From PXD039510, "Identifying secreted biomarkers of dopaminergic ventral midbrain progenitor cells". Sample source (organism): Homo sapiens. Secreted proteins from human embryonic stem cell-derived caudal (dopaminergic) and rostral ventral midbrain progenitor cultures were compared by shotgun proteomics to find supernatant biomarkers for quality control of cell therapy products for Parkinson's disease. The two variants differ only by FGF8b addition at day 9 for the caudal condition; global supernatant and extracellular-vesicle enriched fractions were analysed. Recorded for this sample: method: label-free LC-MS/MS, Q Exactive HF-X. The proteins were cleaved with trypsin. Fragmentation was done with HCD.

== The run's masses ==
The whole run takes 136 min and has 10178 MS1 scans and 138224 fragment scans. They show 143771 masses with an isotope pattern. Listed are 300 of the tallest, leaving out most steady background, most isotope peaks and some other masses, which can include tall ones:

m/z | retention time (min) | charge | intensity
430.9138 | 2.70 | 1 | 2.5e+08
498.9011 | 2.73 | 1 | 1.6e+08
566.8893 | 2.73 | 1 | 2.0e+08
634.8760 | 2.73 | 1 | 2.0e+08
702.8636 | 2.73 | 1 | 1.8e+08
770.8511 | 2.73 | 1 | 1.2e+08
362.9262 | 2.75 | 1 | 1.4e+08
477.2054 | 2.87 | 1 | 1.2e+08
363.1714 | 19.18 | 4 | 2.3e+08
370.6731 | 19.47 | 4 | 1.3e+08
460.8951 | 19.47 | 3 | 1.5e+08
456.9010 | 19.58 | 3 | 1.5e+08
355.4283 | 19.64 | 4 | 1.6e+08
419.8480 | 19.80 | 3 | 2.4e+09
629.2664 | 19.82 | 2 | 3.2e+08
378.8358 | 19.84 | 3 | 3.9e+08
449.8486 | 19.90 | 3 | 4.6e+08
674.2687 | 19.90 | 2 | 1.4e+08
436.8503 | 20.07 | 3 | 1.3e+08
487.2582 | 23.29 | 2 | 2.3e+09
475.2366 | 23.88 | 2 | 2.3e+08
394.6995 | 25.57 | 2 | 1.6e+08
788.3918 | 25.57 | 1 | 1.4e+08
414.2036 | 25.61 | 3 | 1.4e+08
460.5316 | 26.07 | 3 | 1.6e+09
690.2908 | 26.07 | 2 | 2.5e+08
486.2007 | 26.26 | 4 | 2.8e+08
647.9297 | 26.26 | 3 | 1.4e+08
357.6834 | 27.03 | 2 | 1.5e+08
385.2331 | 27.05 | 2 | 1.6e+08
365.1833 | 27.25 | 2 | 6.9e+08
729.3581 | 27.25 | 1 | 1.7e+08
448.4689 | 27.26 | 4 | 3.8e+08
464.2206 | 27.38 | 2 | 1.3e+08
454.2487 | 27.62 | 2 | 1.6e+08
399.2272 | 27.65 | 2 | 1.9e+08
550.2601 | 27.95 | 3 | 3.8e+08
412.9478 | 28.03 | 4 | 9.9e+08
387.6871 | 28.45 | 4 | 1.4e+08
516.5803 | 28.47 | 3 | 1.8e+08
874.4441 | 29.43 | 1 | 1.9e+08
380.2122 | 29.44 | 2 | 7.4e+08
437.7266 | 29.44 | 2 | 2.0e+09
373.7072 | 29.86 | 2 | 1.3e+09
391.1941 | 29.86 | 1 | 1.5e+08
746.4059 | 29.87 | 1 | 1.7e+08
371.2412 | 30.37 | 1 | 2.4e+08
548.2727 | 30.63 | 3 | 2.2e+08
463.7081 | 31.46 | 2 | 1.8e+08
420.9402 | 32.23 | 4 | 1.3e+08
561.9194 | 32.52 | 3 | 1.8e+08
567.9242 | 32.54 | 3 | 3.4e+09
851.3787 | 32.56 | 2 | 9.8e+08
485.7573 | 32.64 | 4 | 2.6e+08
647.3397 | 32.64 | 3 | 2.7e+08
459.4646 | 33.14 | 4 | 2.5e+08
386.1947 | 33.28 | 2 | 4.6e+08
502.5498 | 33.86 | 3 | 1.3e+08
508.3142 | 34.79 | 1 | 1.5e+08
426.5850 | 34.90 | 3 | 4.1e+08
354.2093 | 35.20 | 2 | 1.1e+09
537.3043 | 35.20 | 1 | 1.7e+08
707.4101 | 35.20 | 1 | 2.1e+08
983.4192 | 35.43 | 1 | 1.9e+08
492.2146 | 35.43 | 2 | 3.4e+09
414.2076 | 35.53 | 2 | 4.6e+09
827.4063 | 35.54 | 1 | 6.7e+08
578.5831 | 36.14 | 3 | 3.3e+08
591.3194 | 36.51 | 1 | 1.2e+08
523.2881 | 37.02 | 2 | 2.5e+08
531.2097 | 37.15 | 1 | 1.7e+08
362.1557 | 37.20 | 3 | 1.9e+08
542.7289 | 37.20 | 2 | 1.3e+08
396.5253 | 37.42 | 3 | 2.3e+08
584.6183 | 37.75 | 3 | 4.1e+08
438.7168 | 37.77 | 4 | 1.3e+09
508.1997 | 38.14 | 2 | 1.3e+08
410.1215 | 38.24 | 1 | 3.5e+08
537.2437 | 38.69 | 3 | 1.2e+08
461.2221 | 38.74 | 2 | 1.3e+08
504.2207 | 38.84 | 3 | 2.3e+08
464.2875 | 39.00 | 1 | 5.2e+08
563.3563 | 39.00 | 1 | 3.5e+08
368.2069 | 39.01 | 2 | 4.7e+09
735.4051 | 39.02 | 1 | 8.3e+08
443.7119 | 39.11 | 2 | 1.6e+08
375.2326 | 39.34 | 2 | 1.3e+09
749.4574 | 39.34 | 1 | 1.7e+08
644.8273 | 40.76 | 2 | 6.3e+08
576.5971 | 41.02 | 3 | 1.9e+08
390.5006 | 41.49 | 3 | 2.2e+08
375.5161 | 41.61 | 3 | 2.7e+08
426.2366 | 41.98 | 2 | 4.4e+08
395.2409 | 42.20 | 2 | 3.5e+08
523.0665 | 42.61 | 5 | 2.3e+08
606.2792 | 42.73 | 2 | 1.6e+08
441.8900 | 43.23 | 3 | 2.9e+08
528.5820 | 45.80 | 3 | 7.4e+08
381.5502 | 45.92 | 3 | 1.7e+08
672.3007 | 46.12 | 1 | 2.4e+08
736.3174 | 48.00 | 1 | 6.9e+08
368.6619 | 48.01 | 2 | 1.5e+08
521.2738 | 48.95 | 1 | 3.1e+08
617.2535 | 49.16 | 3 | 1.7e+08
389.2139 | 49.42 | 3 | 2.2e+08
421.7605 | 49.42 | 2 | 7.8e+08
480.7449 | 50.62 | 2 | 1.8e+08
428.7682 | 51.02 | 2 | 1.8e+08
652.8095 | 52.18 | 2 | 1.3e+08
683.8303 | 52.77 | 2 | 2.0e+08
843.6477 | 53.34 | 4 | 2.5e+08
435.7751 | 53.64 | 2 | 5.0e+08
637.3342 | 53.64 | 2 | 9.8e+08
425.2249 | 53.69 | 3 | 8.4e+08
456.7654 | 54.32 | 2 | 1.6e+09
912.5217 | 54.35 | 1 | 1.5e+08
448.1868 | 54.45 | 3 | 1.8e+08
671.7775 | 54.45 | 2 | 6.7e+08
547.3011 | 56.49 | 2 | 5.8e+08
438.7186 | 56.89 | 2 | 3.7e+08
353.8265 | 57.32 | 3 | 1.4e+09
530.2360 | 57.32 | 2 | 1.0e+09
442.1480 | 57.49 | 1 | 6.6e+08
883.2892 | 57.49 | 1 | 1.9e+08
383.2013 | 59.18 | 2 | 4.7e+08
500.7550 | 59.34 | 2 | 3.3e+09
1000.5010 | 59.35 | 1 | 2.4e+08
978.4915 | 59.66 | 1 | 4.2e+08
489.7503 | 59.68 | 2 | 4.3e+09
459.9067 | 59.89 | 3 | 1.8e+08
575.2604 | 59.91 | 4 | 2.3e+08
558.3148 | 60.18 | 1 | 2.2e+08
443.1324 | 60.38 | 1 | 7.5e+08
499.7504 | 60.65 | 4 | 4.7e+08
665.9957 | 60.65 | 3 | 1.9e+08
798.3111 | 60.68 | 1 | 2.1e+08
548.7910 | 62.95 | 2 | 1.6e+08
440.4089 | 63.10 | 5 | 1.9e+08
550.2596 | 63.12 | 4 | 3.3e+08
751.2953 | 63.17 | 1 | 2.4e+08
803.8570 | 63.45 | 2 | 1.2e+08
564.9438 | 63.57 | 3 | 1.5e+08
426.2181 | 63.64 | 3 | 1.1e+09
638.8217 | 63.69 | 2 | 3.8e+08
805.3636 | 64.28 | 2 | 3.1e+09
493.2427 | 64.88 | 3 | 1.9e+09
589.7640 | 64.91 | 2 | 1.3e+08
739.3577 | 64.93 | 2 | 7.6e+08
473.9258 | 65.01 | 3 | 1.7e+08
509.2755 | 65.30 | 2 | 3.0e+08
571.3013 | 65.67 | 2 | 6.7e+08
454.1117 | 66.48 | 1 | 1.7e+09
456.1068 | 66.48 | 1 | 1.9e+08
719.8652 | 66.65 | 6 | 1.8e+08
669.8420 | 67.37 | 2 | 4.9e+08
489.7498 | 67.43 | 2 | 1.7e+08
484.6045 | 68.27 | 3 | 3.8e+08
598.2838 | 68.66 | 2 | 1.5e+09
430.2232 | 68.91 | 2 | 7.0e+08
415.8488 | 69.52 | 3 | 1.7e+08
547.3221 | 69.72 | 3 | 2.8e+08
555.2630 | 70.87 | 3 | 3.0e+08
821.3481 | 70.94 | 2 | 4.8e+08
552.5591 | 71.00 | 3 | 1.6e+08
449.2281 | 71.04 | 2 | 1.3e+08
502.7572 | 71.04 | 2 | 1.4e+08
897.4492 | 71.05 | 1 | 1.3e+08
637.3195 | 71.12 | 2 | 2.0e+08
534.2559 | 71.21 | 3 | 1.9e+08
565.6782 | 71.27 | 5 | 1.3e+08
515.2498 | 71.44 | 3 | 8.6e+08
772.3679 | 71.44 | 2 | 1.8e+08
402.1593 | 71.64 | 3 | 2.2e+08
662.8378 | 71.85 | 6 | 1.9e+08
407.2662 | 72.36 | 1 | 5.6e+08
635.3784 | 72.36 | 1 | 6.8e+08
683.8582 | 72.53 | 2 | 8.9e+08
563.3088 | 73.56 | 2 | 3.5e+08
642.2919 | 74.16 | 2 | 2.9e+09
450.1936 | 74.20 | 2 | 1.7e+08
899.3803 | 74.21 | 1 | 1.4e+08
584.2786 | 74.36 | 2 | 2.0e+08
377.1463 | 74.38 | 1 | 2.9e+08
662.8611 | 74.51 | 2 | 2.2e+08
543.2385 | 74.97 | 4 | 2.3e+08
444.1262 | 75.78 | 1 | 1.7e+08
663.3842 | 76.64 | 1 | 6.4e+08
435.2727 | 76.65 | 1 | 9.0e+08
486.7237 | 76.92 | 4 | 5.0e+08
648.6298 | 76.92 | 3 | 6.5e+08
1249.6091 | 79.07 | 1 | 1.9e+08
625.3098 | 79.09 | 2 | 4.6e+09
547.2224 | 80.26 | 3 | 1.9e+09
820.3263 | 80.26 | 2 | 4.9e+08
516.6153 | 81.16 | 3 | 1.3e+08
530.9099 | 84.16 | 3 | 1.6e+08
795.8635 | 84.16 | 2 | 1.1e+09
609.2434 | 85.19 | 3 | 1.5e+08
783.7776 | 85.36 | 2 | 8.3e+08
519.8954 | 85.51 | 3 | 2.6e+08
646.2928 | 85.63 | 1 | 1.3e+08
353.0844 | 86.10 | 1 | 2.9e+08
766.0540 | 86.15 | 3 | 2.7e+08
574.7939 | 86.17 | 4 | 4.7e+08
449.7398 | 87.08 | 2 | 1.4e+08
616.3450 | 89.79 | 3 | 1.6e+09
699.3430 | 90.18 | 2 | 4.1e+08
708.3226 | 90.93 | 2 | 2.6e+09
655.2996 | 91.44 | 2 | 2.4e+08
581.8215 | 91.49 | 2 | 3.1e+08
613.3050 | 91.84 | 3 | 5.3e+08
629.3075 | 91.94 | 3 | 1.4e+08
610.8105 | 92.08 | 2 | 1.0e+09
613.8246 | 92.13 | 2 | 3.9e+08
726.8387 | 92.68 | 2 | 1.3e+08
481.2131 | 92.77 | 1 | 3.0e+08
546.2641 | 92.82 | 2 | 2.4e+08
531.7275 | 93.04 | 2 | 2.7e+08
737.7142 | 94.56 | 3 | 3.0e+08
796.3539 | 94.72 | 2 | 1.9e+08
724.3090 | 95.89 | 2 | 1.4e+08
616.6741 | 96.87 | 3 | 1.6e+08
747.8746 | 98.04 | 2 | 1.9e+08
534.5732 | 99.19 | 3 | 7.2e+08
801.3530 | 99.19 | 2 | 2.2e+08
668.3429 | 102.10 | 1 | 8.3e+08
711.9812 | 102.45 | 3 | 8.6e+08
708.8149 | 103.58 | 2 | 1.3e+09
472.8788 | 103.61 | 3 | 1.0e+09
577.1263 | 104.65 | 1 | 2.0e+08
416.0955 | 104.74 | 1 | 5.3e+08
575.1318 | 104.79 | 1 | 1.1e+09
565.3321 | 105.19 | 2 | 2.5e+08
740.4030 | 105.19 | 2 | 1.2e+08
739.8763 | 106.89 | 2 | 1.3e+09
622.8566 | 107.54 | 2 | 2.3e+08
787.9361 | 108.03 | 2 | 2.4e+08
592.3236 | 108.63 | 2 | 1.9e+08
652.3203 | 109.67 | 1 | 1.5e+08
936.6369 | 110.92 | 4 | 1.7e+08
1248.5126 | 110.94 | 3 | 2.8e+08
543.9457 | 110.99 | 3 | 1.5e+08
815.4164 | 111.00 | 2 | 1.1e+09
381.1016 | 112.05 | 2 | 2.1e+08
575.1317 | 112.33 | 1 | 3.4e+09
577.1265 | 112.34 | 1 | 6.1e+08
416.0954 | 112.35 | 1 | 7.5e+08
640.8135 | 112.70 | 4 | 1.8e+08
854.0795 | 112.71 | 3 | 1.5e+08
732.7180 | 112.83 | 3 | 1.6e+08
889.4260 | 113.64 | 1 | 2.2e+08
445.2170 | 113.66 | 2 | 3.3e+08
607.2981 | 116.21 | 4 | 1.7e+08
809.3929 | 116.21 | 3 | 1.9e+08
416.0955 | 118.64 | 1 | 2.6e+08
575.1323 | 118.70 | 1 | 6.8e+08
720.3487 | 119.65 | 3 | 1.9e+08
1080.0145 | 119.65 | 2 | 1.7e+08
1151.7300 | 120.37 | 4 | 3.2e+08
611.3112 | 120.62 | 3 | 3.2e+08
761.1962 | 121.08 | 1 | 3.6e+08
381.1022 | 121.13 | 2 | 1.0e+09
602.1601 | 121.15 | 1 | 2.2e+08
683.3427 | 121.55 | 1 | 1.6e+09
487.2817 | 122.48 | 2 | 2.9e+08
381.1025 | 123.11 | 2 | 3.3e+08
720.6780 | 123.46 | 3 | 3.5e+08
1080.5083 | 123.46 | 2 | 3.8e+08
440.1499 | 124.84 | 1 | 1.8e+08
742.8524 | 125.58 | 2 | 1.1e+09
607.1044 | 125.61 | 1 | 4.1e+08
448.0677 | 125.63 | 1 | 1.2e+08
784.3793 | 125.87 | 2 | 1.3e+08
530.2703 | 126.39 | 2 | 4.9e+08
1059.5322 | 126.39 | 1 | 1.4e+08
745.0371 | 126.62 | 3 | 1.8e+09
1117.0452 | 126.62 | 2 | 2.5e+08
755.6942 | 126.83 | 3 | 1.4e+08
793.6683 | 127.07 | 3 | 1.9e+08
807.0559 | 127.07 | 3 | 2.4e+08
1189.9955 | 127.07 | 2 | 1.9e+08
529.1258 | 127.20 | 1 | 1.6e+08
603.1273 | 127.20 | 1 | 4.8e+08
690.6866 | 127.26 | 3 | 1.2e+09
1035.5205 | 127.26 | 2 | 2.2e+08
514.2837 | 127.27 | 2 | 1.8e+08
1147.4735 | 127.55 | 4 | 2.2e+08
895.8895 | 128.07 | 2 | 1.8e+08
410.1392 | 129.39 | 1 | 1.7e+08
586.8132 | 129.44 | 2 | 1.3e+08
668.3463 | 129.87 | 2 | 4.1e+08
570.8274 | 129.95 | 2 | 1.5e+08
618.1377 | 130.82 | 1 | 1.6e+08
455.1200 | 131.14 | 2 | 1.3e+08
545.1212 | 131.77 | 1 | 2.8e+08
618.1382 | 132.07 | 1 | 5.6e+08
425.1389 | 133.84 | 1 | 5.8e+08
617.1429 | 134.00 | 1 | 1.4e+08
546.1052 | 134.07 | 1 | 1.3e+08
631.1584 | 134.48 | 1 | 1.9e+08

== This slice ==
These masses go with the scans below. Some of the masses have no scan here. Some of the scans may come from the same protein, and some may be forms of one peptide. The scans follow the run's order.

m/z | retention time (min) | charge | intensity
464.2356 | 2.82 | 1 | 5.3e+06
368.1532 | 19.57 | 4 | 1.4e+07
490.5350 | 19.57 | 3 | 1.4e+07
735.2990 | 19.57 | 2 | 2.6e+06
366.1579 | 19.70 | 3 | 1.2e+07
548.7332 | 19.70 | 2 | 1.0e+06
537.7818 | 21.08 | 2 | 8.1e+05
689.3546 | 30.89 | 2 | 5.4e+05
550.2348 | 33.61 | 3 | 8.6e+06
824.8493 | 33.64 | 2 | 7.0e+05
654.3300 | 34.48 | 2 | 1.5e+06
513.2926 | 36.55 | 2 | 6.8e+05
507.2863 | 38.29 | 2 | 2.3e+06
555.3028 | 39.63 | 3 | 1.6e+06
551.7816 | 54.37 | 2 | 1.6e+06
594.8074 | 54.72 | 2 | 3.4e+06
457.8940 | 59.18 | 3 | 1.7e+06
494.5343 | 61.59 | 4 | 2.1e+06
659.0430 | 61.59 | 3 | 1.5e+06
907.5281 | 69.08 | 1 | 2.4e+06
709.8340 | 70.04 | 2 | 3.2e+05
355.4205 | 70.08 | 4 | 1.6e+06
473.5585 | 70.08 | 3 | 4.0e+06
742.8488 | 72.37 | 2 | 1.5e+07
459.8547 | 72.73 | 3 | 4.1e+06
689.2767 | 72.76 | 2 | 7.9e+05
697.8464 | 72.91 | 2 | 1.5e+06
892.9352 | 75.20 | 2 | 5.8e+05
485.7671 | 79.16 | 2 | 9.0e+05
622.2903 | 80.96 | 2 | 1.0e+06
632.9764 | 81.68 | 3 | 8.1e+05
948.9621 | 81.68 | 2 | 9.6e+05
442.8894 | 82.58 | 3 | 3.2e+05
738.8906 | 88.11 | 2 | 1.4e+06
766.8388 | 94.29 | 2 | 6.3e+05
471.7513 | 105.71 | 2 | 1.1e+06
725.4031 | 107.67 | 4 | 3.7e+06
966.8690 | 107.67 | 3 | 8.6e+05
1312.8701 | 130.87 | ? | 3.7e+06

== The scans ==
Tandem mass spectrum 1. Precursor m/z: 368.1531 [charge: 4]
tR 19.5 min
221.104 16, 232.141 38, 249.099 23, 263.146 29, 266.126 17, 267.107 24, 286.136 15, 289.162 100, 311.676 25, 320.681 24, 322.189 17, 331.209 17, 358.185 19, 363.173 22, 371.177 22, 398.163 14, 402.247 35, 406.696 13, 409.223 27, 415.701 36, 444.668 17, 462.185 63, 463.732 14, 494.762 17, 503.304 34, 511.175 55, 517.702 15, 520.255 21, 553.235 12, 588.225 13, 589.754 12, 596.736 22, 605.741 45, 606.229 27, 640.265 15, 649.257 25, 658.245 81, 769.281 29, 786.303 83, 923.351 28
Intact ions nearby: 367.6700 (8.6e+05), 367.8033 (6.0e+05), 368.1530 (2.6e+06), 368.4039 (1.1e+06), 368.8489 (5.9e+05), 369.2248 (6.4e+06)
Marked peaks: 232.141 is y2 +GR | 289.162 is y3 +G | 511.175 is y4 +C[Cysteinyl] | 658.245 is y5 +F | 786.303 is y6 +Q | 462.185 is y7^2 +H | 605.741 is y10^2 +GTE | 649.257 is y11^2 +S | 769.281 is y6-NH3 | 517.702 is y8-H2O^2 | 596.736 is y10-H2O^2 | 398.163 is b8-NH3^2 | 249.099 is EH-H2O internal | 266.126 is HQ internal | 267.107 is EH internal
Peptide: ATSGTEHQFC[Cysteinyl]GGR
Confidence in the match: highly likely, 90%
Alternative assignments: none

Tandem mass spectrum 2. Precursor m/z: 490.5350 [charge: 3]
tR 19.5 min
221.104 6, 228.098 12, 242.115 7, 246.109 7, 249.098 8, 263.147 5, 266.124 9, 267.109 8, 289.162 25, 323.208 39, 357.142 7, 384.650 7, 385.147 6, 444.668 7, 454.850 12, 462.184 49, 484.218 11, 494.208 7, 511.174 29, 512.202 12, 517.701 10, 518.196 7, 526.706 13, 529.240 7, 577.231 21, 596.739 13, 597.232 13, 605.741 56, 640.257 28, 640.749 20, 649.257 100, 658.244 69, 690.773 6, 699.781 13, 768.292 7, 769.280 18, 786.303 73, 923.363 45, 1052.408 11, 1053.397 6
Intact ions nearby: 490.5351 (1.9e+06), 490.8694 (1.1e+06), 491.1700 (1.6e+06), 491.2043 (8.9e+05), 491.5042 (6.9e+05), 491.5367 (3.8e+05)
Same neutral mass as scan 1, at another charge and at about the same time. The peaks in common include scan 1's y3, y4, y5, y6, y7^2, y10^2 and y11^2.
Marked peaks: 289.162 is y3 +GGR | 511.174 is y4 +C[Cysteinyl] | 658.244 is y5 +F | 786.303 is y6 +Q | 923.363 is y7 +H | 462.184 is y7^2 | 1052.408 is y8 +E | 526.706 is y8^2 | 577.231 is y9^2 +T | 605.741 is y10^2 +G | 649.257 is y11^2 +S | 699.781 is y12^2 +T | 769.280 is y6-NH3 | 517.701 is y8-H2O^2 | 518.196 is y8-NH3^2 | 596.739 is y10-H2O^2 | 597.232 is y10-NH3^2 | 640.257 is y11-H2O^2 | 640.749 is y11-NH3^2 | 690.773 is y12-H2O^2 | 242.115 is b3-H2O | 228.098 is TSG-H2O internal | 246.109 is TSG internal | 249.098 is EH-H2O internal | 266.124 is HQ internal | 267.109 is EH internal
Peptide: ATSGTEHQFC[Cysteinyl]GGR
Confidence in the match: highly likely, 90%
Alternative assignments: none

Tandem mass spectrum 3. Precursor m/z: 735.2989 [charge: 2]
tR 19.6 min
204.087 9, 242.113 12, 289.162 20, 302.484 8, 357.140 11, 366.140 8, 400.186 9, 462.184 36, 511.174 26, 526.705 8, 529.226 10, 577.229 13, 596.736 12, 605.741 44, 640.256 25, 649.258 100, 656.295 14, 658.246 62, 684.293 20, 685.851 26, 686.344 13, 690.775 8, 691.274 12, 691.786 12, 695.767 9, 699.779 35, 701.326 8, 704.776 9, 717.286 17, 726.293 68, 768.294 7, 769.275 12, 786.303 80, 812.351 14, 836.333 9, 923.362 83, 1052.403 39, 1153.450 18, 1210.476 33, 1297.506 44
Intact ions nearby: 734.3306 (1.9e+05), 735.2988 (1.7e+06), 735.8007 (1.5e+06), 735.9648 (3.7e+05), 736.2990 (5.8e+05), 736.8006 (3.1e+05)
Same neutral mass as scan 1, at another charge and at about the same time. The peaks in common include that scan's y3, y4, y5, y6, y7^2, y10^2 and y11^2.
Marked peaks: 289.162 is y3 +GGR | 511.174 is y4 +C[Cysteinyl] | 658.246 is y5 +F | 786.303 is y6 +Q | 923.362 is y7 +H | 462.184 is y7^2 | 1052.403 is y8 +E | 526.705 is y8^2 | 1153.450 is y9 +T | 577.229 is y9^2 | 1210.476 is y10 +G | 605.741 is y10^2 | 1297.506 is y11 +S | 649.258 is y11^2 | 699.779 is y12^2 +T | 684.293 is b7 | 812.351 is b8 +Q | 769.275 is y6-NH3 | 596.736 is y10-H2O^2 | 640.256 is y11-H2O^2 | 690.775 is y12-H2O^2 | 691.274 is y12-NH3^2 | 242.113 is b3-H2O | 400.186 is b5-H2O | 529.226 is b6-H2O | 656.295 is a7 | 726.293 is p-H2O^2
Peptide: ATSGTEHQFC[Cysteinyl]GGR
Confidence in the match: highly likely, 90%
Alternative assignments: none

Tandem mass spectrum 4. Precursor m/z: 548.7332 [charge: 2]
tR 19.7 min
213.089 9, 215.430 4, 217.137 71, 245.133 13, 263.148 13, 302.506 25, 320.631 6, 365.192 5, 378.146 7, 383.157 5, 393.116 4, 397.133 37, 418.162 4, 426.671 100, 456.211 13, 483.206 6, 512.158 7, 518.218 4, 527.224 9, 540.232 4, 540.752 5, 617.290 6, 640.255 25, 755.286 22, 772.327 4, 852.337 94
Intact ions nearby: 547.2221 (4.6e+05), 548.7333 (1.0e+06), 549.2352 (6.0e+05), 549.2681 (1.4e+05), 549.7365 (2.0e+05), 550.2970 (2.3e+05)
Marked peaks: 397.133 is y2 +C[Cysteinyl]R | 512.158 is y3 +D | 640.255 is y4 +K | 320.631 is y4^2 | 755.286 is y5 +D | 378.146 is y5^2 | 852.337 is y6 +P | 426.671 is y6^2 | 245.133 is b2 +ML | 418.162 is y6-NH3^2 | 217.137 is a2 | 213.089 is PD internal | 456.211 is PDKD internal
Peptide: MLPDKDC[Cysteinyl]R
Confidence in the match: highly likely, 90%
Alternative assignments: none

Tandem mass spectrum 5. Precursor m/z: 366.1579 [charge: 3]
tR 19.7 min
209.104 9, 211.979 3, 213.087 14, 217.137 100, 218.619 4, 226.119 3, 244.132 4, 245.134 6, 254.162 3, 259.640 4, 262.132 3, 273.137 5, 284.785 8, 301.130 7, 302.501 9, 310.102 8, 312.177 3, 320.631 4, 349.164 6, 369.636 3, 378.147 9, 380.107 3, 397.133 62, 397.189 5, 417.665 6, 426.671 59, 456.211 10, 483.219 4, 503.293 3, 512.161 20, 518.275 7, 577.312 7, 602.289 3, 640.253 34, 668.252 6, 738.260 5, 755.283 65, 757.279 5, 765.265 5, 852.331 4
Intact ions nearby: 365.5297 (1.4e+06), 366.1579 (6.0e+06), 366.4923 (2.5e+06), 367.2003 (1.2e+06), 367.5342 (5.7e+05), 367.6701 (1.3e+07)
Same neutral mass as scan 4, at another charge and at about the same time. Shared peaks include that scan's y2, y3, y4, y4^2, y5, y5^2, y6 and y6^2.
Marked peaks: 397.133 is y2 +C[Cysteinyl]R | 512.161 is y3 +D | 640.253 is y4 +K | 320.631 is y4^2 | 755.283 is y5 +D | 378.147 is y5^2 | 852.331 is y6 +P | 426.671 is y6^2 | 284.785 is y6^3 | 483.219 is y7^2 +L | 245.134 is b2 +ML | 380.107 is y2-NH3 | 738.260 is y5-NH3 | 369.636 is y5-NH3^2 | 417.665 is y6-H2O^2 | 217.137 is a2 | 213.087 is PD internal | 244.132 is DK internal | 456.211 is PDKD internal
Peptide: MLPDKDC[Cysteinyl]R
Confidence in the match: highly likely, 90%
Alternative assignments: none

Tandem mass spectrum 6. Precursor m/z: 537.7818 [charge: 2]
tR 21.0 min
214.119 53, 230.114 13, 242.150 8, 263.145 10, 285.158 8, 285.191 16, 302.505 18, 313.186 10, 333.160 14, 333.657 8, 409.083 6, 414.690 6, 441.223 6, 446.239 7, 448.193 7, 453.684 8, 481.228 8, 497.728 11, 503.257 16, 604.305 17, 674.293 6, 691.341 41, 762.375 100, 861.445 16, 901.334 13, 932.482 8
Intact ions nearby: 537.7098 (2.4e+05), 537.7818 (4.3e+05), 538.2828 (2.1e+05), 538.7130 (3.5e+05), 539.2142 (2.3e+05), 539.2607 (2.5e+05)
Marked peaks: 446.239 is y4 | 503.257 is y5 +G | 604.305 is y6 +T | 691.341 is y7 +S | 762.375 is y8 +A | 861.445 is y9 +V | 932.482 is y10 +A | 214.119 is b3 +AAA | 313.186 is b4 +V | 285.191 is a4 | 242.150 is AAV internal
Peptide: AAAVASTGPSSR
Confidence in the match: almost certain, 99%
Alternative assignments: none

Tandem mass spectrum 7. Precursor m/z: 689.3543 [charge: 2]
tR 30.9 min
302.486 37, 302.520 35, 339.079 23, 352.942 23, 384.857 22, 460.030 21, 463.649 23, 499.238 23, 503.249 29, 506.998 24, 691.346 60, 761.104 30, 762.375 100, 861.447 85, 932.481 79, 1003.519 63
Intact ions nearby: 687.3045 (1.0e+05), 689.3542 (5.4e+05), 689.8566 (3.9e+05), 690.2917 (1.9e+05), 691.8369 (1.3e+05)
Compared with scan 6, this peptide measures about 303.14 Da heavier. Recurring here: that scan's y5, y7, y8 and y9.
Marked peaks: 503.249 is y5 | 691.346 is y7 +ST | 762.375 is y8 +A | 861.447 is y9 +V | 1003.519 is y11 +AA | 932.481 is b11
Peptide: TTTAAAVASTGPSSR
Confidence in the match: highly likely, 90%
Alternative assignments: none

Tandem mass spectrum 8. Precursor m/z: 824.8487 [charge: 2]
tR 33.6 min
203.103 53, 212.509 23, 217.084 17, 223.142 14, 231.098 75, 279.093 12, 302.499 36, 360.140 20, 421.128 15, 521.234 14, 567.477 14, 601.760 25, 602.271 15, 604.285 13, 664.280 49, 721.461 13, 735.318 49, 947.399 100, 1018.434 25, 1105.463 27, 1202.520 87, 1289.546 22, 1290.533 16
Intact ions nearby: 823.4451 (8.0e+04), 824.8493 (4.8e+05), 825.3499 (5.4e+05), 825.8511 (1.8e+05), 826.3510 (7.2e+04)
Marked peaks: 664.280 is y5 | 735.318 is y6 +A | 947.399 is y8 +PD | 1018.434 is y9 +A | 1105.463 is y10 +S | 1202.520 is y11 +P | 601.760 is y11^2 | 1289.546 is y12 +S | 231.098 is b2 +TE | 360.140 is b3 +E | 203.103 is a2 | 217.084 is ES internal
Peptide: TEESPSAPDAPTC[Cysteinyl]PK
Confidence in the match: highly likely, 85%
Alternative assignments: other (less likely, 15%)

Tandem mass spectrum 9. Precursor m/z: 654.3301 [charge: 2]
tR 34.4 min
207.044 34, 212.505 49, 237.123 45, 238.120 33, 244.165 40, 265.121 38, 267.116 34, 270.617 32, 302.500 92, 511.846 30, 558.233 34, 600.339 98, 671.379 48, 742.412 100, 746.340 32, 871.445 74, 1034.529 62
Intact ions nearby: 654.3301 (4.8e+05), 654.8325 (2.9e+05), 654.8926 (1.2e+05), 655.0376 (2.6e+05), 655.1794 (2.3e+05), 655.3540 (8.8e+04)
Marked peaks: 244.165 is y2 +PK | 600.339 is y6 | 671.379 is y7 +A | 742.412 is y8 +A | 871.445 is y9 +E | 1034.529 is y10 +Y | 237.123 is TY-CO internal | 265.121 is TY internal
Peptide: ATTYEAAPTSAPK
Confidence in the match: almost certain, 99%
Alternative assignments: none

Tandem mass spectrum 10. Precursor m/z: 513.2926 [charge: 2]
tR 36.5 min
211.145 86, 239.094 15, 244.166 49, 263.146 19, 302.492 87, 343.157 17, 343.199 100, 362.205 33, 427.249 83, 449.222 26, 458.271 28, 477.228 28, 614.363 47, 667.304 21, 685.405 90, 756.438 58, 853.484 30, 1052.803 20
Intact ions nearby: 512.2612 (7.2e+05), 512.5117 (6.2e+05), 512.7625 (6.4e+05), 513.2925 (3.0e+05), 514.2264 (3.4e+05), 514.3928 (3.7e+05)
Marked peaks: 458.271 is y4 | 614.363 is y6 +GV | 685.405 is y7 +A | 343.199 is y7^2 | 756.438 is y8 +A | 853.484 is y9 +P | 427.249 is y9^2
Peptide: TAPAAGVVPSR
Confidence in the match: almost certain, 99%
Alternative assignments: none

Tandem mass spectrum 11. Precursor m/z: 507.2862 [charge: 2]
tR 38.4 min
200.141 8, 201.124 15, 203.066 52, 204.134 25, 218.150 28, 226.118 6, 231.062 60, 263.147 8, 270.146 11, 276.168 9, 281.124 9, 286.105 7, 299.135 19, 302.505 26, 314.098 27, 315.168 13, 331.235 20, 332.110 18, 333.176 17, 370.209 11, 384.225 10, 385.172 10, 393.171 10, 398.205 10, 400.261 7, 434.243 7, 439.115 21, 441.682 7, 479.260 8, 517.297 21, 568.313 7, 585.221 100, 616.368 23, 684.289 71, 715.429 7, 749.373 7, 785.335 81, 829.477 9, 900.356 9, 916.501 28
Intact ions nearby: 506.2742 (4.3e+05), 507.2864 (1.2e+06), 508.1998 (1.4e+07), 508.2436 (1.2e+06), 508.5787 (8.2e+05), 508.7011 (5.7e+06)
Marked peaks: 204.134 is y2 +GK | 333.176 is y3 +E | 517.297 is y5 +AI | 616.368 is y6 +V | 715.429 is y7 +V | 829.477 is y8 +N | 916.501 is y9 +S | 299.135 is b3 +PSN | 398.205 is b4 +V | 568.313 is b6 +VA | 315.168 is y3-H2O | 281.124 is b3-H2O | 479.260 is b5-H2O | 370.209 is a4 | 384.225 is NVVA internal
Peptide: PSNVVAIEGK
Confidence in the match: almost certain, 99%
Alternative assignments: none

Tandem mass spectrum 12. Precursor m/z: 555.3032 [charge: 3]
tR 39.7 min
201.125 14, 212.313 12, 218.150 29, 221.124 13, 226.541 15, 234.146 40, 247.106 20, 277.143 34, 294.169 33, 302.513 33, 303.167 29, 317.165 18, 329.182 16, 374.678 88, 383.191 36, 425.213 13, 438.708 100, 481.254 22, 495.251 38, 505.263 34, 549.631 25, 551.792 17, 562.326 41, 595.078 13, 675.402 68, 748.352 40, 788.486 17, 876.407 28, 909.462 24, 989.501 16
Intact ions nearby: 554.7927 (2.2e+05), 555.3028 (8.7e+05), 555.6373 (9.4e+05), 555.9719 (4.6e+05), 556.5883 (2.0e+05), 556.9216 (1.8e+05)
Marked peaks: 234.146 is y2 +SK | 562.326 is y5 +TNL | 675.402 is y6 +L | 788.486 is y7 +I | 294.169 is b2 +HR | 505.263 is b4 +PN | 317.165 is b5^2 +Q | 748.352 is b6 +D | 374.678 is b6^2 | 876.407 is b7 +Q | 438.708 is b7^2 | 989.501 is b8 +I | 495.251 is b8^2 | 551.792 is b9^2 +L | 277.143 is b2-NH3 | 549.631 is p-NH3^3 | 201.125 is LS internal | 329.182 is LTN internal
Peptide: HRPNQDQILTNLSK
Confidence in the match: almost certain, 99%
Alternative assignments: none

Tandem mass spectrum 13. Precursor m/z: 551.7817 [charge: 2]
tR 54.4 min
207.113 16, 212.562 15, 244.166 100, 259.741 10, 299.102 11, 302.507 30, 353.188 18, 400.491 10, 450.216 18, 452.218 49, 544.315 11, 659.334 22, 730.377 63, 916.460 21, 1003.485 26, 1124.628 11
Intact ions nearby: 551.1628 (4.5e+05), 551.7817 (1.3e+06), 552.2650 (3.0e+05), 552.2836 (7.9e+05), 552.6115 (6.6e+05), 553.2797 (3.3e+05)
Marked peaks: 244.166 is y2 +PK | 544.315 is y5 +NSV | 659.334 is y6 +D | 730.377 is y7 +A | 916.460 is y8 +W | 1003.485 is y9 +S | 450.216 is y8-NH3^2
Peptide: VSWADNSVPK
Confidence in the match: almost certain, 99%
Alternative assignments: none

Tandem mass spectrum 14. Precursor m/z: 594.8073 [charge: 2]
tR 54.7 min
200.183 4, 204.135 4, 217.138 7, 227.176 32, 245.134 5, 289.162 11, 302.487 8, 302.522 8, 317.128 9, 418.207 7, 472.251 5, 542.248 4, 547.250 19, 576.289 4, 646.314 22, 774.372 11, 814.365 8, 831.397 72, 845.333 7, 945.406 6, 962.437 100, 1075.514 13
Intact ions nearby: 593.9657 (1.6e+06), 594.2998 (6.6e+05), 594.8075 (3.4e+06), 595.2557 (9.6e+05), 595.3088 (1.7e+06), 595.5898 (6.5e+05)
Marked peaks: 289.162 is y2 +NR | 418.207 is y3 +E | 547.250 is y4 +E | 646.314 is y5 +V | 774.372 is y6 +Q | 831.397 is y7 +G | 962.437 is y8 +M | 1075.514 is y9 +L | 227.176 is b2 +LL | 814.365 is y7-NH3 | 945.406 is y8-NH3 | 217.138 is LM-CO internal | 245.134 is LM internal | 317.128 is MGQ internal
Peptide: LLMGQVEENR
Confidence in the match: almost certain, 99%
Alternative assignments: none

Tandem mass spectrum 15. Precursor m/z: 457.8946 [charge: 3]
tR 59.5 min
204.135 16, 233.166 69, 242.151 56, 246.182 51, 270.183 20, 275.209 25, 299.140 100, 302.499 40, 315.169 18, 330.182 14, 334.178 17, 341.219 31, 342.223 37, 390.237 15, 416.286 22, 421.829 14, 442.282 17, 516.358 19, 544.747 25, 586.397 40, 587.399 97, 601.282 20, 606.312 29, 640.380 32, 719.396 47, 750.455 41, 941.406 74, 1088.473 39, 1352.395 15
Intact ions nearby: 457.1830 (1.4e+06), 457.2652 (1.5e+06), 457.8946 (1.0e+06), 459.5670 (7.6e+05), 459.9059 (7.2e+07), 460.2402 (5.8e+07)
Marked peaks: 275.209 is y2 +KK | 390.237 is y3 +D | 606.312 is y5 +SE | 719.396 is y6 +L | 941.406 is y7 +C[Cysteinyl] | 1088.473 is y8 +F | 544.747 is y8^2 | 601.282 is y9^2 +L
Peptide: AVLFC[Cysteinyl]LSEDKK
Confidence in the match: highly likely, 90%
Alternative assignments: none

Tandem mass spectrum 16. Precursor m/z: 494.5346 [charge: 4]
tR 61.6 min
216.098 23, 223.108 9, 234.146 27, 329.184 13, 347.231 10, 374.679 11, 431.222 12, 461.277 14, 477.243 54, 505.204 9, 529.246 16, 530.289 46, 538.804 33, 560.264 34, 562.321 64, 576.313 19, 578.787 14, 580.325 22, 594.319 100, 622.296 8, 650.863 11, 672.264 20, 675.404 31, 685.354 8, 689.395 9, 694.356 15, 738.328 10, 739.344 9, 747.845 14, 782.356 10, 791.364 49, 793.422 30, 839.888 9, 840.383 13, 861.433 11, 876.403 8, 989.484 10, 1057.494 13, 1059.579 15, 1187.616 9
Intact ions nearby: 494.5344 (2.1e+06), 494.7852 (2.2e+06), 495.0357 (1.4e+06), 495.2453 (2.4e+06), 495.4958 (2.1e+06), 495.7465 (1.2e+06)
Against scan 12, the neutral mass is about 311.22 Da heavier. Recurring here: that scan's y2, y5 and y6. Shifted by that mass, divided by the ion's charge: scan 12's b6 to 1059.579 (b9 here), b6^2 to 530.289 (b9^2 here), b7 to 1187.616 (b10 here), b7^2 to 594.319 (b10^2 here), b8^2 to 650.863 (b11^2 here).
Marked peaks: 234.146 is y2 +SK | 347.231 is y3 +L | 461.277 is y4 +N | 562.321 is y5 +T | 675.404 is y6 +L | 580.325 is y10^2 | 1059.579 is b9 | 530.289 is b9^2 | 1187.616 is b10 +Q | 594.319 is b10^2 | 650.863 is b11^2 +I | 216.098 is TN internal | 329.184 is LTN internal
Peptide: VVLHRPNQDQILTNLSK
Confidence in the match: almost certain, 99%
Alternative assignments: none

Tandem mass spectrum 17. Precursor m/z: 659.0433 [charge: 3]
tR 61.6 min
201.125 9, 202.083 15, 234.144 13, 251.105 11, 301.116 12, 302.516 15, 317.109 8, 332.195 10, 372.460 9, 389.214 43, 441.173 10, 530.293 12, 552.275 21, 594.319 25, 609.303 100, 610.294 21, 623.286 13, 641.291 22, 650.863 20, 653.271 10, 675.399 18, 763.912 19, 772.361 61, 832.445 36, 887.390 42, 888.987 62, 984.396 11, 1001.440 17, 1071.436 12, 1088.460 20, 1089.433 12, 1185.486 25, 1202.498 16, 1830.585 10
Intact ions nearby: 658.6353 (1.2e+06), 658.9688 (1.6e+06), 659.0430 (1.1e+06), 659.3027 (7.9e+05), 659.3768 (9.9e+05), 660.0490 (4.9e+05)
The same neutral mass as scan 16, in a different charge state and at about the same time. Recurring here: that scan's b9^2, b10^2, b11^2, y2 and y6.
Marked peaks: 234.144 is y2 +SK | 675.399 is y6 | 763.912 is y13^2 | 832.445 is y14^2 +H | 888.987 is y15^2 +L | 530.293 is b9^2 | 594.319 is b10^2 +Q | 650.863 is b11^2 +I
Peptide: VVLHRPNQDQILTNLSK
Confidence in the match: highly likely, 90%
Alternative assignments: none

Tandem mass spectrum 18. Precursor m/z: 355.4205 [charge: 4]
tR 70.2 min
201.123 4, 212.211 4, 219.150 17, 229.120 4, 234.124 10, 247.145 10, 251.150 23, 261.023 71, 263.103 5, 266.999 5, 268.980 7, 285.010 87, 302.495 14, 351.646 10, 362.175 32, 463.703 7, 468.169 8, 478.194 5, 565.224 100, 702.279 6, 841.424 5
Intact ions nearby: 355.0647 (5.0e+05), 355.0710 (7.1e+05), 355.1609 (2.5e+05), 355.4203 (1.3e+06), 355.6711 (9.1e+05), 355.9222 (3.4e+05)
Marked peaks: 468.169 is y3 +AC[Cysteinyl]R | 565.224 is y4 +P | 702.279 is y5 +H | 351.646 is y5^2 | 247.145 is b2 +VF | 362.175 is b3 +D | 463.703 is y7-H2O^2 | 219.150 is a2 | 201.123 is DL-CO internal | 229.120 is DL internal | 251.150 is LH internal | 263.103 is FD internal
Peptide: VFDLELHPAC[Cysteinyl]R
Confidence in the match: highly likely, 85%
Alternative assignments: other (less likely, 15%)

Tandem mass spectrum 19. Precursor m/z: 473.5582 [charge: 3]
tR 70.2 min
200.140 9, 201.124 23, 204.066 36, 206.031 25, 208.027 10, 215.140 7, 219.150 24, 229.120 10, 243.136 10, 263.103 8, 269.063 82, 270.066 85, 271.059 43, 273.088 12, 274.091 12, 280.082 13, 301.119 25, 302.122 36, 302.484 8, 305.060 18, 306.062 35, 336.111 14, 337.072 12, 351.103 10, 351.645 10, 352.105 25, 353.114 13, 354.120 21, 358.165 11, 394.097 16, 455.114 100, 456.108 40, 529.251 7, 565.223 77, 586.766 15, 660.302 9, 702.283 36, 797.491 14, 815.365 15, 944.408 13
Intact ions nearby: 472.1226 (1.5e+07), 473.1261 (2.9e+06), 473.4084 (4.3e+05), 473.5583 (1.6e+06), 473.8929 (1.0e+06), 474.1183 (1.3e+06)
The same neutral mass as scan 18, at another charge and at about the same time. Shared peaks include that scan's y4, y5 and y5^2.
Marked peaks: 565.223 is y4 | 702.283 is y5 +H | 351.645 is y5^2 | 815.365 is y6 +L | 944.408 is y7 +E | 529.251 is y8^2 +L | 586.766 is y9^2 +D | 660.302 is y10^2 +F | 219.150 is a2
Peptide: VFDLELHPAC[Cysteinyl]R
Confidence in the match: highly likely, 85%
Alternative assignments: other (less likely, 15%)

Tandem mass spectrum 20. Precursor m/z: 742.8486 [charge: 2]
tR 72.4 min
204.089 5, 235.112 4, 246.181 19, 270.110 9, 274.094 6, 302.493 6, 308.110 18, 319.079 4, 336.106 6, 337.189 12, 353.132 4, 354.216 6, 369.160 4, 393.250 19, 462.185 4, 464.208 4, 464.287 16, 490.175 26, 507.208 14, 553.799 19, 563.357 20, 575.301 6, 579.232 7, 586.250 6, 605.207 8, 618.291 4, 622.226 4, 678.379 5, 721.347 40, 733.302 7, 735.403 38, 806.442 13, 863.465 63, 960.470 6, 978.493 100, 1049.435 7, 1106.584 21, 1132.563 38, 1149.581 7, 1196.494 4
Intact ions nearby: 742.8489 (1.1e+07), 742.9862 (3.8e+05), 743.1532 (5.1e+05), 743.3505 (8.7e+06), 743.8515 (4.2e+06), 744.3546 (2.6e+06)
Marked peaks: none
Peptide: none found

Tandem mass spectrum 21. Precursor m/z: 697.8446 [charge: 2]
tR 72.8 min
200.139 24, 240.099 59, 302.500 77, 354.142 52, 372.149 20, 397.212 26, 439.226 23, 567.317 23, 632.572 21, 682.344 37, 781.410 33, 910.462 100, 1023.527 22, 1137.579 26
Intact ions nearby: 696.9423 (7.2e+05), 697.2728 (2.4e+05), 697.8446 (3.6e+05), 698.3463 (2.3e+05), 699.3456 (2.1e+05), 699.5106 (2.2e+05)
Marked peaks: 397.212 is y3 +SYK | 567.317 is y5 +GL | 682.344 is y6 +D | 781.410 is y7 +V | 910.462 is y8 +E | 1023.527 is y9 +I | 1137.579 is y10 +N | 372.149 is b3 +EQN | 240.099 is b2-H2O | 354.142 is b3-H2O
Peptide: EQNIEVDGLSYK
Confidence in the match: almost certain, 99%
Alternative assignments: none

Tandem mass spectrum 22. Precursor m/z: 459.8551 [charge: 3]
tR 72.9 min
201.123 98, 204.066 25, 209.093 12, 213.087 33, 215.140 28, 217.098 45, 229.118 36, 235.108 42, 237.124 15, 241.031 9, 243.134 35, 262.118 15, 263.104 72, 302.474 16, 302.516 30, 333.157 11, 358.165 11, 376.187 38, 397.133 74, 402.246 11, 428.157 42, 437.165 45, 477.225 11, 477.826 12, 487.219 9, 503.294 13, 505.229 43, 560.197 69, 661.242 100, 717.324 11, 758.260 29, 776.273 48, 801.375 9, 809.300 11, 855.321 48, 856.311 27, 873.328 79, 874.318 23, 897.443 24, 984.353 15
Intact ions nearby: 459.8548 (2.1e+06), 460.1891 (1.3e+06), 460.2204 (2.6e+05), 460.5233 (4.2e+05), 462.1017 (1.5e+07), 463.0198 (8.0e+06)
Marked peaks: 397.133 is y2 +C[Cysteinyl]R | 560.197 is y3 +Y | 661.242 is y4 +T | 776.273 is y5 +D | 873.328 is y6 +P | 437.165 is y6^2 | 263.104 is b2 +FD | 376.187 is b3 +L | 505.229 is b4 +E | 758.260 is y5-H2O | 855.321 is y6-H2O | 428.157 is y6-H2O^2 | 984.353 is y7-H2O | 487.219 is b4-H2O | 235.108 is a2 | 201.123 is DL-CO internal | 213.087 is PD internal | 215.140 is LE-CO internal | 229.118 is DL internal | 243.134 is LE internal | 358.165 is DLE internal
Peptide: FDLEPDTYC[Cysteinyl]R
Confidence in the match: highly likely, 90%
Alternative assignments: none

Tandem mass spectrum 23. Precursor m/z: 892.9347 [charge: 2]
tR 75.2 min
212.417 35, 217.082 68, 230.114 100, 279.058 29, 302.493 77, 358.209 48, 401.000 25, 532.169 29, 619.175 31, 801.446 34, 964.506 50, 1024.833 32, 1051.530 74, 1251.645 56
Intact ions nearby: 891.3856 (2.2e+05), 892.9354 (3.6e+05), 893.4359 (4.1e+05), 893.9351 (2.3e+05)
Marked peaks: 230.114 is y2 +PN | 358.209 is y3 +K | 801.446 is y8 | 964.506 is y9 +Y | 1051.530 is y10 +S | 1251.645 is y12 +SL | 217.082 is b2 +SE
Peptide: SEDTTSLSYTATGLKPN
Confidence in the match: highly likely, 90%
Alternative assignments: none

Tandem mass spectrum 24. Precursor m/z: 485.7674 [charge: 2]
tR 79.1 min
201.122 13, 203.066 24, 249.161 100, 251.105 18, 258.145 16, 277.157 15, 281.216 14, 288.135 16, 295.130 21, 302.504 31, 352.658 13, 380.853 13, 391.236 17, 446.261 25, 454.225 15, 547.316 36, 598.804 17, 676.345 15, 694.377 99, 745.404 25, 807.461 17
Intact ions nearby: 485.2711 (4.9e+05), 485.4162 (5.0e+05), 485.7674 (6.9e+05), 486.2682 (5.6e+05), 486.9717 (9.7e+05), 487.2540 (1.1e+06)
Marked peaks: 446.261 is y4 | 694.377 is y6 +FT | 807.461 is y7 +L | 277.157 is b2 +YL | 258.145 is y2-H2O | 249.161 is a2
Peptide: YLFTGLEK
Confidence in the match: almost certain, 99%
Alternative assignments: none

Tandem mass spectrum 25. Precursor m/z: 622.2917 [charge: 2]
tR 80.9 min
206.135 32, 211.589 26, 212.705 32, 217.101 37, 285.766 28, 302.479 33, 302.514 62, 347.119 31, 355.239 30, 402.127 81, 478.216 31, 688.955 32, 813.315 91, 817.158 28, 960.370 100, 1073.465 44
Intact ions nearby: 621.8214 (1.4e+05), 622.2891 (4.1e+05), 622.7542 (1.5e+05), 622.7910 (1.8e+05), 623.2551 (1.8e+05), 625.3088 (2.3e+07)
Marked peaks: 478.216 is y4 | 813.315 is y6 +C[Cysteinyl]L | 960.370 is y7 +F | 1073.465 is y8 +L
Peptide: AVLFC[Cysteinyl]LSEDK
Confidence in the match: about even, 40%
Alternative assignments: other (about even, 60%)

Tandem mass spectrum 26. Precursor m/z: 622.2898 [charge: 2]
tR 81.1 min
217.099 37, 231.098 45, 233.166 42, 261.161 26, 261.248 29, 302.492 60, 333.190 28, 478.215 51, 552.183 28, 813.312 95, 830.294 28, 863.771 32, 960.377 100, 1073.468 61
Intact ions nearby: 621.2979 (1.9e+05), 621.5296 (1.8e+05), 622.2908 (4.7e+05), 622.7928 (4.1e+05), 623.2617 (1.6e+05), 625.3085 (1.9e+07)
Marked peaks: 478.215 is y4 | 813.312 is y6 +C[Cysteinyl]L | 960.377 is y7 +F | 1073.468 is y8 +L | 233.166 is LF-CO internal | 261.161 is LF internal | 552.183 is C[Cysteinyl]LSE internal
Peptide: AVLFC[Cysteinyl]LSEDK
Confidence in the match: about even, 40%
Alternative assignments: other (about even, 60%)

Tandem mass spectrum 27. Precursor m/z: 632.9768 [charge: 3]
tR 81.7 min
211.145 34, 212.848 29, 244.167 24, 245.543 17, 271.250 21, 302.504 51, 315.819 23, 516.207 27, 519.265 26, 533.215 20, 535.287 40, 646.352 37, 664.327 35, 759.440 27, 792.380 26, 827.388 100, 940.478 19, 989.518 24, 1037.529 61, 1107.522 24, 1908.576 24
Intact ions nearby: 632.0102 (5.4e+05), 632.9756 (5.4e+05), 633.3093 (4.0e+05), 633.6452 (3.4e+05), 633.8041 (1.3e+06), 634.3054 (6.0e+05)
Marked peaks: 535.287 is y5 | 664.327 is y6 +E | 827.388 is y7 +Y | 940.478 is y8 +L | 1037.529 is y9 +P | 519.265 is y9^2 | 211.145 is PL internal
Peptide: AFNNAGEGVPLYESATTR
Confidence in the match: highly likely, 90%
Alternative assignments: none

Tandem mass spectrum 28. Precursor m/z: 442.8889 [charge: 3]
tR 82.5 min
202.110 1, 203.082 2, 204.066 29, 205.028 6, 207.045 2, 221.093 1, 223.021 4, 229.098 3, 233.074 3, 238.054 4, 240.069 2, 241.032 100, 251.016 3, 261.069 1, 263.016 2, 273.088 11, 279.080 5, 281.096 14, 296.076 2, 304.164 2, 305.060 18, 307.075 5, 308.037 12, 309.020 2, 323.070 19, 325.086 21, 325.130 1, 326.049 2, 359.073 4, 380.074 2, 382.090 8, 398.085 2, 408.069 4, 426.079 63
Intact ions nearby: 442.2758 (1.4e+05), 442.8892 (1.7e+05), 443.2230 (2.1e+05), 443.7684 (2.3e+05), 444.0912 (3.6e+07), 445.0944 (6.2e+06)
Marked peaks: 304.164 is y2 +ER
Peptide: DGIHLALGMDER
Confidence in the match: about even, 60%
Alternative assignments: other (about even, 40%)

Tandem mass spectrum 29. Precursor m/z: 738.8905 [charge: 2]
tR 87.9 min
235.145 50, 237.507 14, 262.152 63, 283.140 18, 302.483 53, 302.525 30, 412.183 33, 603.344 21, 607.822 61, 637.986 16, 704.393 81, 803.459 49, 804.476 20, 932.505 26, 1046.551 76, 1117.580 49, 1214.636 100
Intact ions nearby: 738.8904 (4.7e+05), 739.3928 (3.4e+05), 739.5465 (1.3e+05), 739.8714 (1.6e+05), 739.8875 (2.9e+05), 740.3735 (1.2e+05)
Marked peaks: 262.152 is y2 +SR | 603.344 is y5 +LLD | 704.393 is y6 +T | 803.459 is y7 +V | 932.505 is y8 +E | 1046.551 is y9 +N | 1117.580 is y10 +A | 1214.636 is y11 +P | 607.822 is y11^2 | 235.145 is a2 | 283.140 is PAN internal | 412.183 is PANE internal
Peptide: VYPANEVTLLDSR
Confidence in the match: almost certain, 99%
Alternative assignments: none

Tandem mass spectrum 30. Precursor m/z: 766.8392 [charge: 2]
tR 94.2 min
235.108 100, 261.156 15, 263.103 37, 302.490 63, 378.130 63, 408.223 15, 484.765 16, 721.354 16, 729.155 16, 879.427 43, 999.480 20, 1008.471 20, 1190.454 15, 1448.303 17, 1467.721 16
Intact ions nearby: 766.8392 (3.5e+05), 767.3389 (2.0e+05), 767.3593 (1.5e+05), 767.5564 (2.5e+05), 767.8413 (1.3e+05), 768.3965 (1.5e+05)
Marked peaks: 261.156 is y2 +NK | 408.223 is y3 +F | 721.354 is y6 +NAQ | 879.427 is y8 +SA | 1008.471 is y9 +E | 263.103 is b2 +DF | 378.130 is b3 +D | 235.108 is a2
Peptide: DFDFESANAQFNK
Confidence in the match: almost certain, 99%
Alternative assignments: none

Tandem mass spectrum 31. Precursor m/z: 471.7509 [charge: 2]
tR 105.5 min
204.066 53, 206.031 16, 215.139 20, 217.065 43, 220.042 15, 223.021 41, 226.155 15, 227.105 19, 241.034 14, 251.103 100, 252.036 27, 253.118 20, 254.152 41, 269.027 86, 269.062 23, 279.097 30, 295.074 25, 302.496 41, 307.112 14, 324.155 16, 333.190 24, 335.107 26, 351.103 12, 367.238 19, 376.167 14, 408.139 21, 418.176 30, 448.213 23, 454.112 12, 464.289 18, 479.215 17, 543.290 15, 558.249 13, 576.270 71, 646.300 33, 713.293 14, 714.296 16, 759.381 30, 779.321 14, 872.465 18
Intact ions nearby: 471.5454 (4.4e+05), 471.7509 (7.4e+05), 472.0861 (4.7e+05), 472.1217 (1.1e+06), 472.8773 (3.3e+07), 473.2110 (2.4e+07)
Marked peaks: 253.118 is y2 +SF | 479.215 is y4 +PE | 576.270 is y5 +P | 254.152 is b3 +GPV | 367.238 is b4 +L | 464.289 is b5 +P | 226.155 is a3
Peptide: GPVLPPESF
Confidence in the match: almost certain, 98%
Alternative assignments: none

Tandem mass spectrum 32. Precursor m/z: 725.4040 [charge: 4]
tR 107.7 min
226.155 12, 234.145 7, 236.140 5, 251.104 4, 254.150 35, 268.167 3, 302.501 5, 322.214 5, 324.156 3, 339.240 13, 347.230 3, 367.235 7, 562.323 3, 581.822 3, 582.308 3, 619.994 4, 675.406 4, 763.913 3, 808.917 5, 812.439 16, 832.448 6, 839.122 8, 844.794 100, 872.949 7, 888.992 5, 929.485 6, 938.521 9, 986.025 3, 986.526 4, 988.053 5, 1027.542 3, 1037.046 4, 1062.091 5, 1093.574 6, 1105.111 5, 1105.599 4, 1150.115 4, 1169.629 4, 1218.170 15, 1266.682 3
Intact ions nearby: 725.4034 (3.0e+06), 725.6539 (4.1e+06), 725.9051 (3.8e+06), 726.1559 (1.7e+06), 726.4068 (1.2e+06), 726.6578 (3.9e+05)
Compared with scan 16, this peptide measures about 923.48 Da heavier. Recurring here: scan 16's y2, y3, y5 and y6.
Marked peaks: 234.145 is y2 +SK | 347.230 is y3 +L | 562.323 is y5 +TN | 675.406 is y6 +L | 763.913 is y13^2 | 832.448 is y14^2 +H | 888.992 is y15^2 +L | 938.521 is y16^2 +V | 988.053 is y17^2 +V | 1105.111 is y19^2 +SF | 1169.629 is y20^2 +E | 1218.170 is y21^2 +P | 812.439 is y21^3 | 1266.682 is y22^2 +P | 844.794 is y22^3 | 254.150 is b3 +GPV | 367.235 is b4 +L | 236.140 is b3-H2O | 226.155 is a3 | 339.240 is a4 | 324.156 is PPE internal
Peptide: GPVLPPESFVVLHRPNQDQILTNLSK
Confidence in the match: almost certain, 99%
Alternative assignments: none

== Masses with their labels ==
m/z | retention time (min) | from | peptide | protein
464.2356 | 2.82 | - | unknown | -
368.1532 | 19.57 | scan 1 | ATSGTEHQFC[Cysteinyl]GGR | PCOLCE
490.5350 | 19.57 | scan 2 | ATSGTEHQFC[Cysteinyl]GGR | PCOLCE
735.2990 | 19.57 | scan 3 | ATSGTEHQFC[Cysteinyl]GGR | PCOLCE
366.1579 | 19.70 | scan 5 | MLPDKDC[Cysteinyl]R | CFL1
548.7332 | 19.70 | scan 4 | MLPDKDC[Cysteinyl]R | CFL1
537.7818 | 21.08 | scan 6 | AAAVASTGPSSR | MAP4
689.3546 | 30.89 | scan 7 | TTTAAAVASTGPSSR | MAP4
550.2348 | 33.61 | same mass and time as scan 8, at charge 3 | TEESPSAPDAPTC[Cysteinyl]PK | PCOLCE
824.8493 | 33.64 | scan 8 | TEESPSAPDAPTC[Cysteinyl]PK | PCOLCE
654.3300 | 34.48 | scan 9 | ATTYEAAPTSAPK | DCC
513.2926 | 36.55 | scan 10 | TAPAAGVVPSR | MAP4
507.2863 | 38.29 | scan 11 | PSNVVAIEGK | DCC
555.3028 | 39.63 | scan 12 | HRPNQDQILTNLSK | PCOLCE
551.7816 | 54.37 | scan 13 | VSWADNSVPK | DCC
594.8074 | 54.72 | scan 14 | LLMGQVEENR | PCOLCE
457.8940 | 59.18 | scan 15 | AVLFC[Cysteinyl]LSEDKK | CFL1
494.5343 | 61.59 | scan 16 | VVLHRPNQDQILTNLSK | PCOLCE
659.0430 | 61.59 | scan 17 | VVLHRPNQDQILTNLSK | PCOLCE
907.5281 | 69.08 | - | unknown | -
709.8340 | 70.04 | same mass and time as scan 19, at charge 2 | VFDLELHPAC[Cysteinyl]R | PCOLCE
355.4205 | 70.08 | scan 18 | VFDLELHPAC[Cysteinyl]R | PCOLCE
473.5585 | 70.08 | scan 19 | VFDLELHPAC[Cysteinyl]R | PCOLCE
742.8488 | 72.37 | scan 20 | unknown | -
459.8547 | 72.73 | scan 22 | FDLEPDTYC[Cysteinyl]R | PCOLCE
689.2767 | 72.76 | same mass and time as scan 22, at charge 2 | FDLEPDTYC[Cysteinyl]R | PCOLCE
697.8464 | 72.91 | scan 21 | EQNIEVDGLSYK | DCC
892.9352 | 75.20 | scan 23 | SEDTTSLSYTATGLKPN | DCC
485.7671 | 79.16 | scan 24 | YLFTGLEK | DCC
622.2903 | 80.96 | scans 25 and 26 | AVLFC[Cysteinyl]LSEDK (only a guess) | CFL1, if the peptide is right
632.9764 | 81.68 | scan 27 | AFNNAGEGVPLYESATTR | DCC
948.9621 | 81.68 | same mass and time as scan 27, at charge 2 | AFNNAGEGVPLYESATTR | DCC
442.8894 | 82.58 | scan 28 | DGIHLALGMDER (uncertain) | DCC, if the peptide is right
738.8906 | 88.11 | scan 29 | VYPANEVTLLDSR | EPHA4
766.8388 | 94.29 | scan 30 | DFDFESANAQFNK | LSM14A
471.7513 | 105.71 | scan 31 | GPVLPPESF | PCOLCE
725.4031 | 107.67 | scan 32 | GPVLPPESFVVLHRPNQDQILTNLSK | PCOLCE
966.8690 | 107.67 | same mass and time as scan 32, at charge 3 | GPVLPPESFVVLHRPNQDQILTNLSK | PCOLCE
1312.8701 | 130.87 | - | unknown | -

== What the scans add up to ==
- Scans 1, 2, 3, 8, 12, 14, 16, 17, 18, 19, 22, 31 and 32: 9 peptides of Procollagen C-endopeptidase enhancer 1 (PCOLCE, Q15113). These scans cover residues 81-91, 150-162, 205-214, 306-320 and 399-434 of its 449 residues.
- Scans 4, 5 and 15: 2 peptides of Cofilin-1 (CFL1, P23528). These scans cover residues 35-45 and 74-81 of its 166 residues. Scans 25 and 26 may belong here too.
- Scans 6, 7 and 10: 3 peptides of Microtubule-associated protein 4 (MAP4, P27816). These scans cover residues 810-824 and 878-888 of its 1152 residues.
- Scans 9, 11, 13, 21, 23, 24 and 27: 7 peptides of Netrin receptor DCC (DCC, P43146). These scans cover residues 246-255, 573-584, 681-688, 798-815, 862-871, 897-913 and 937-949 of its 1447 residues. Scan 28 may belong here too.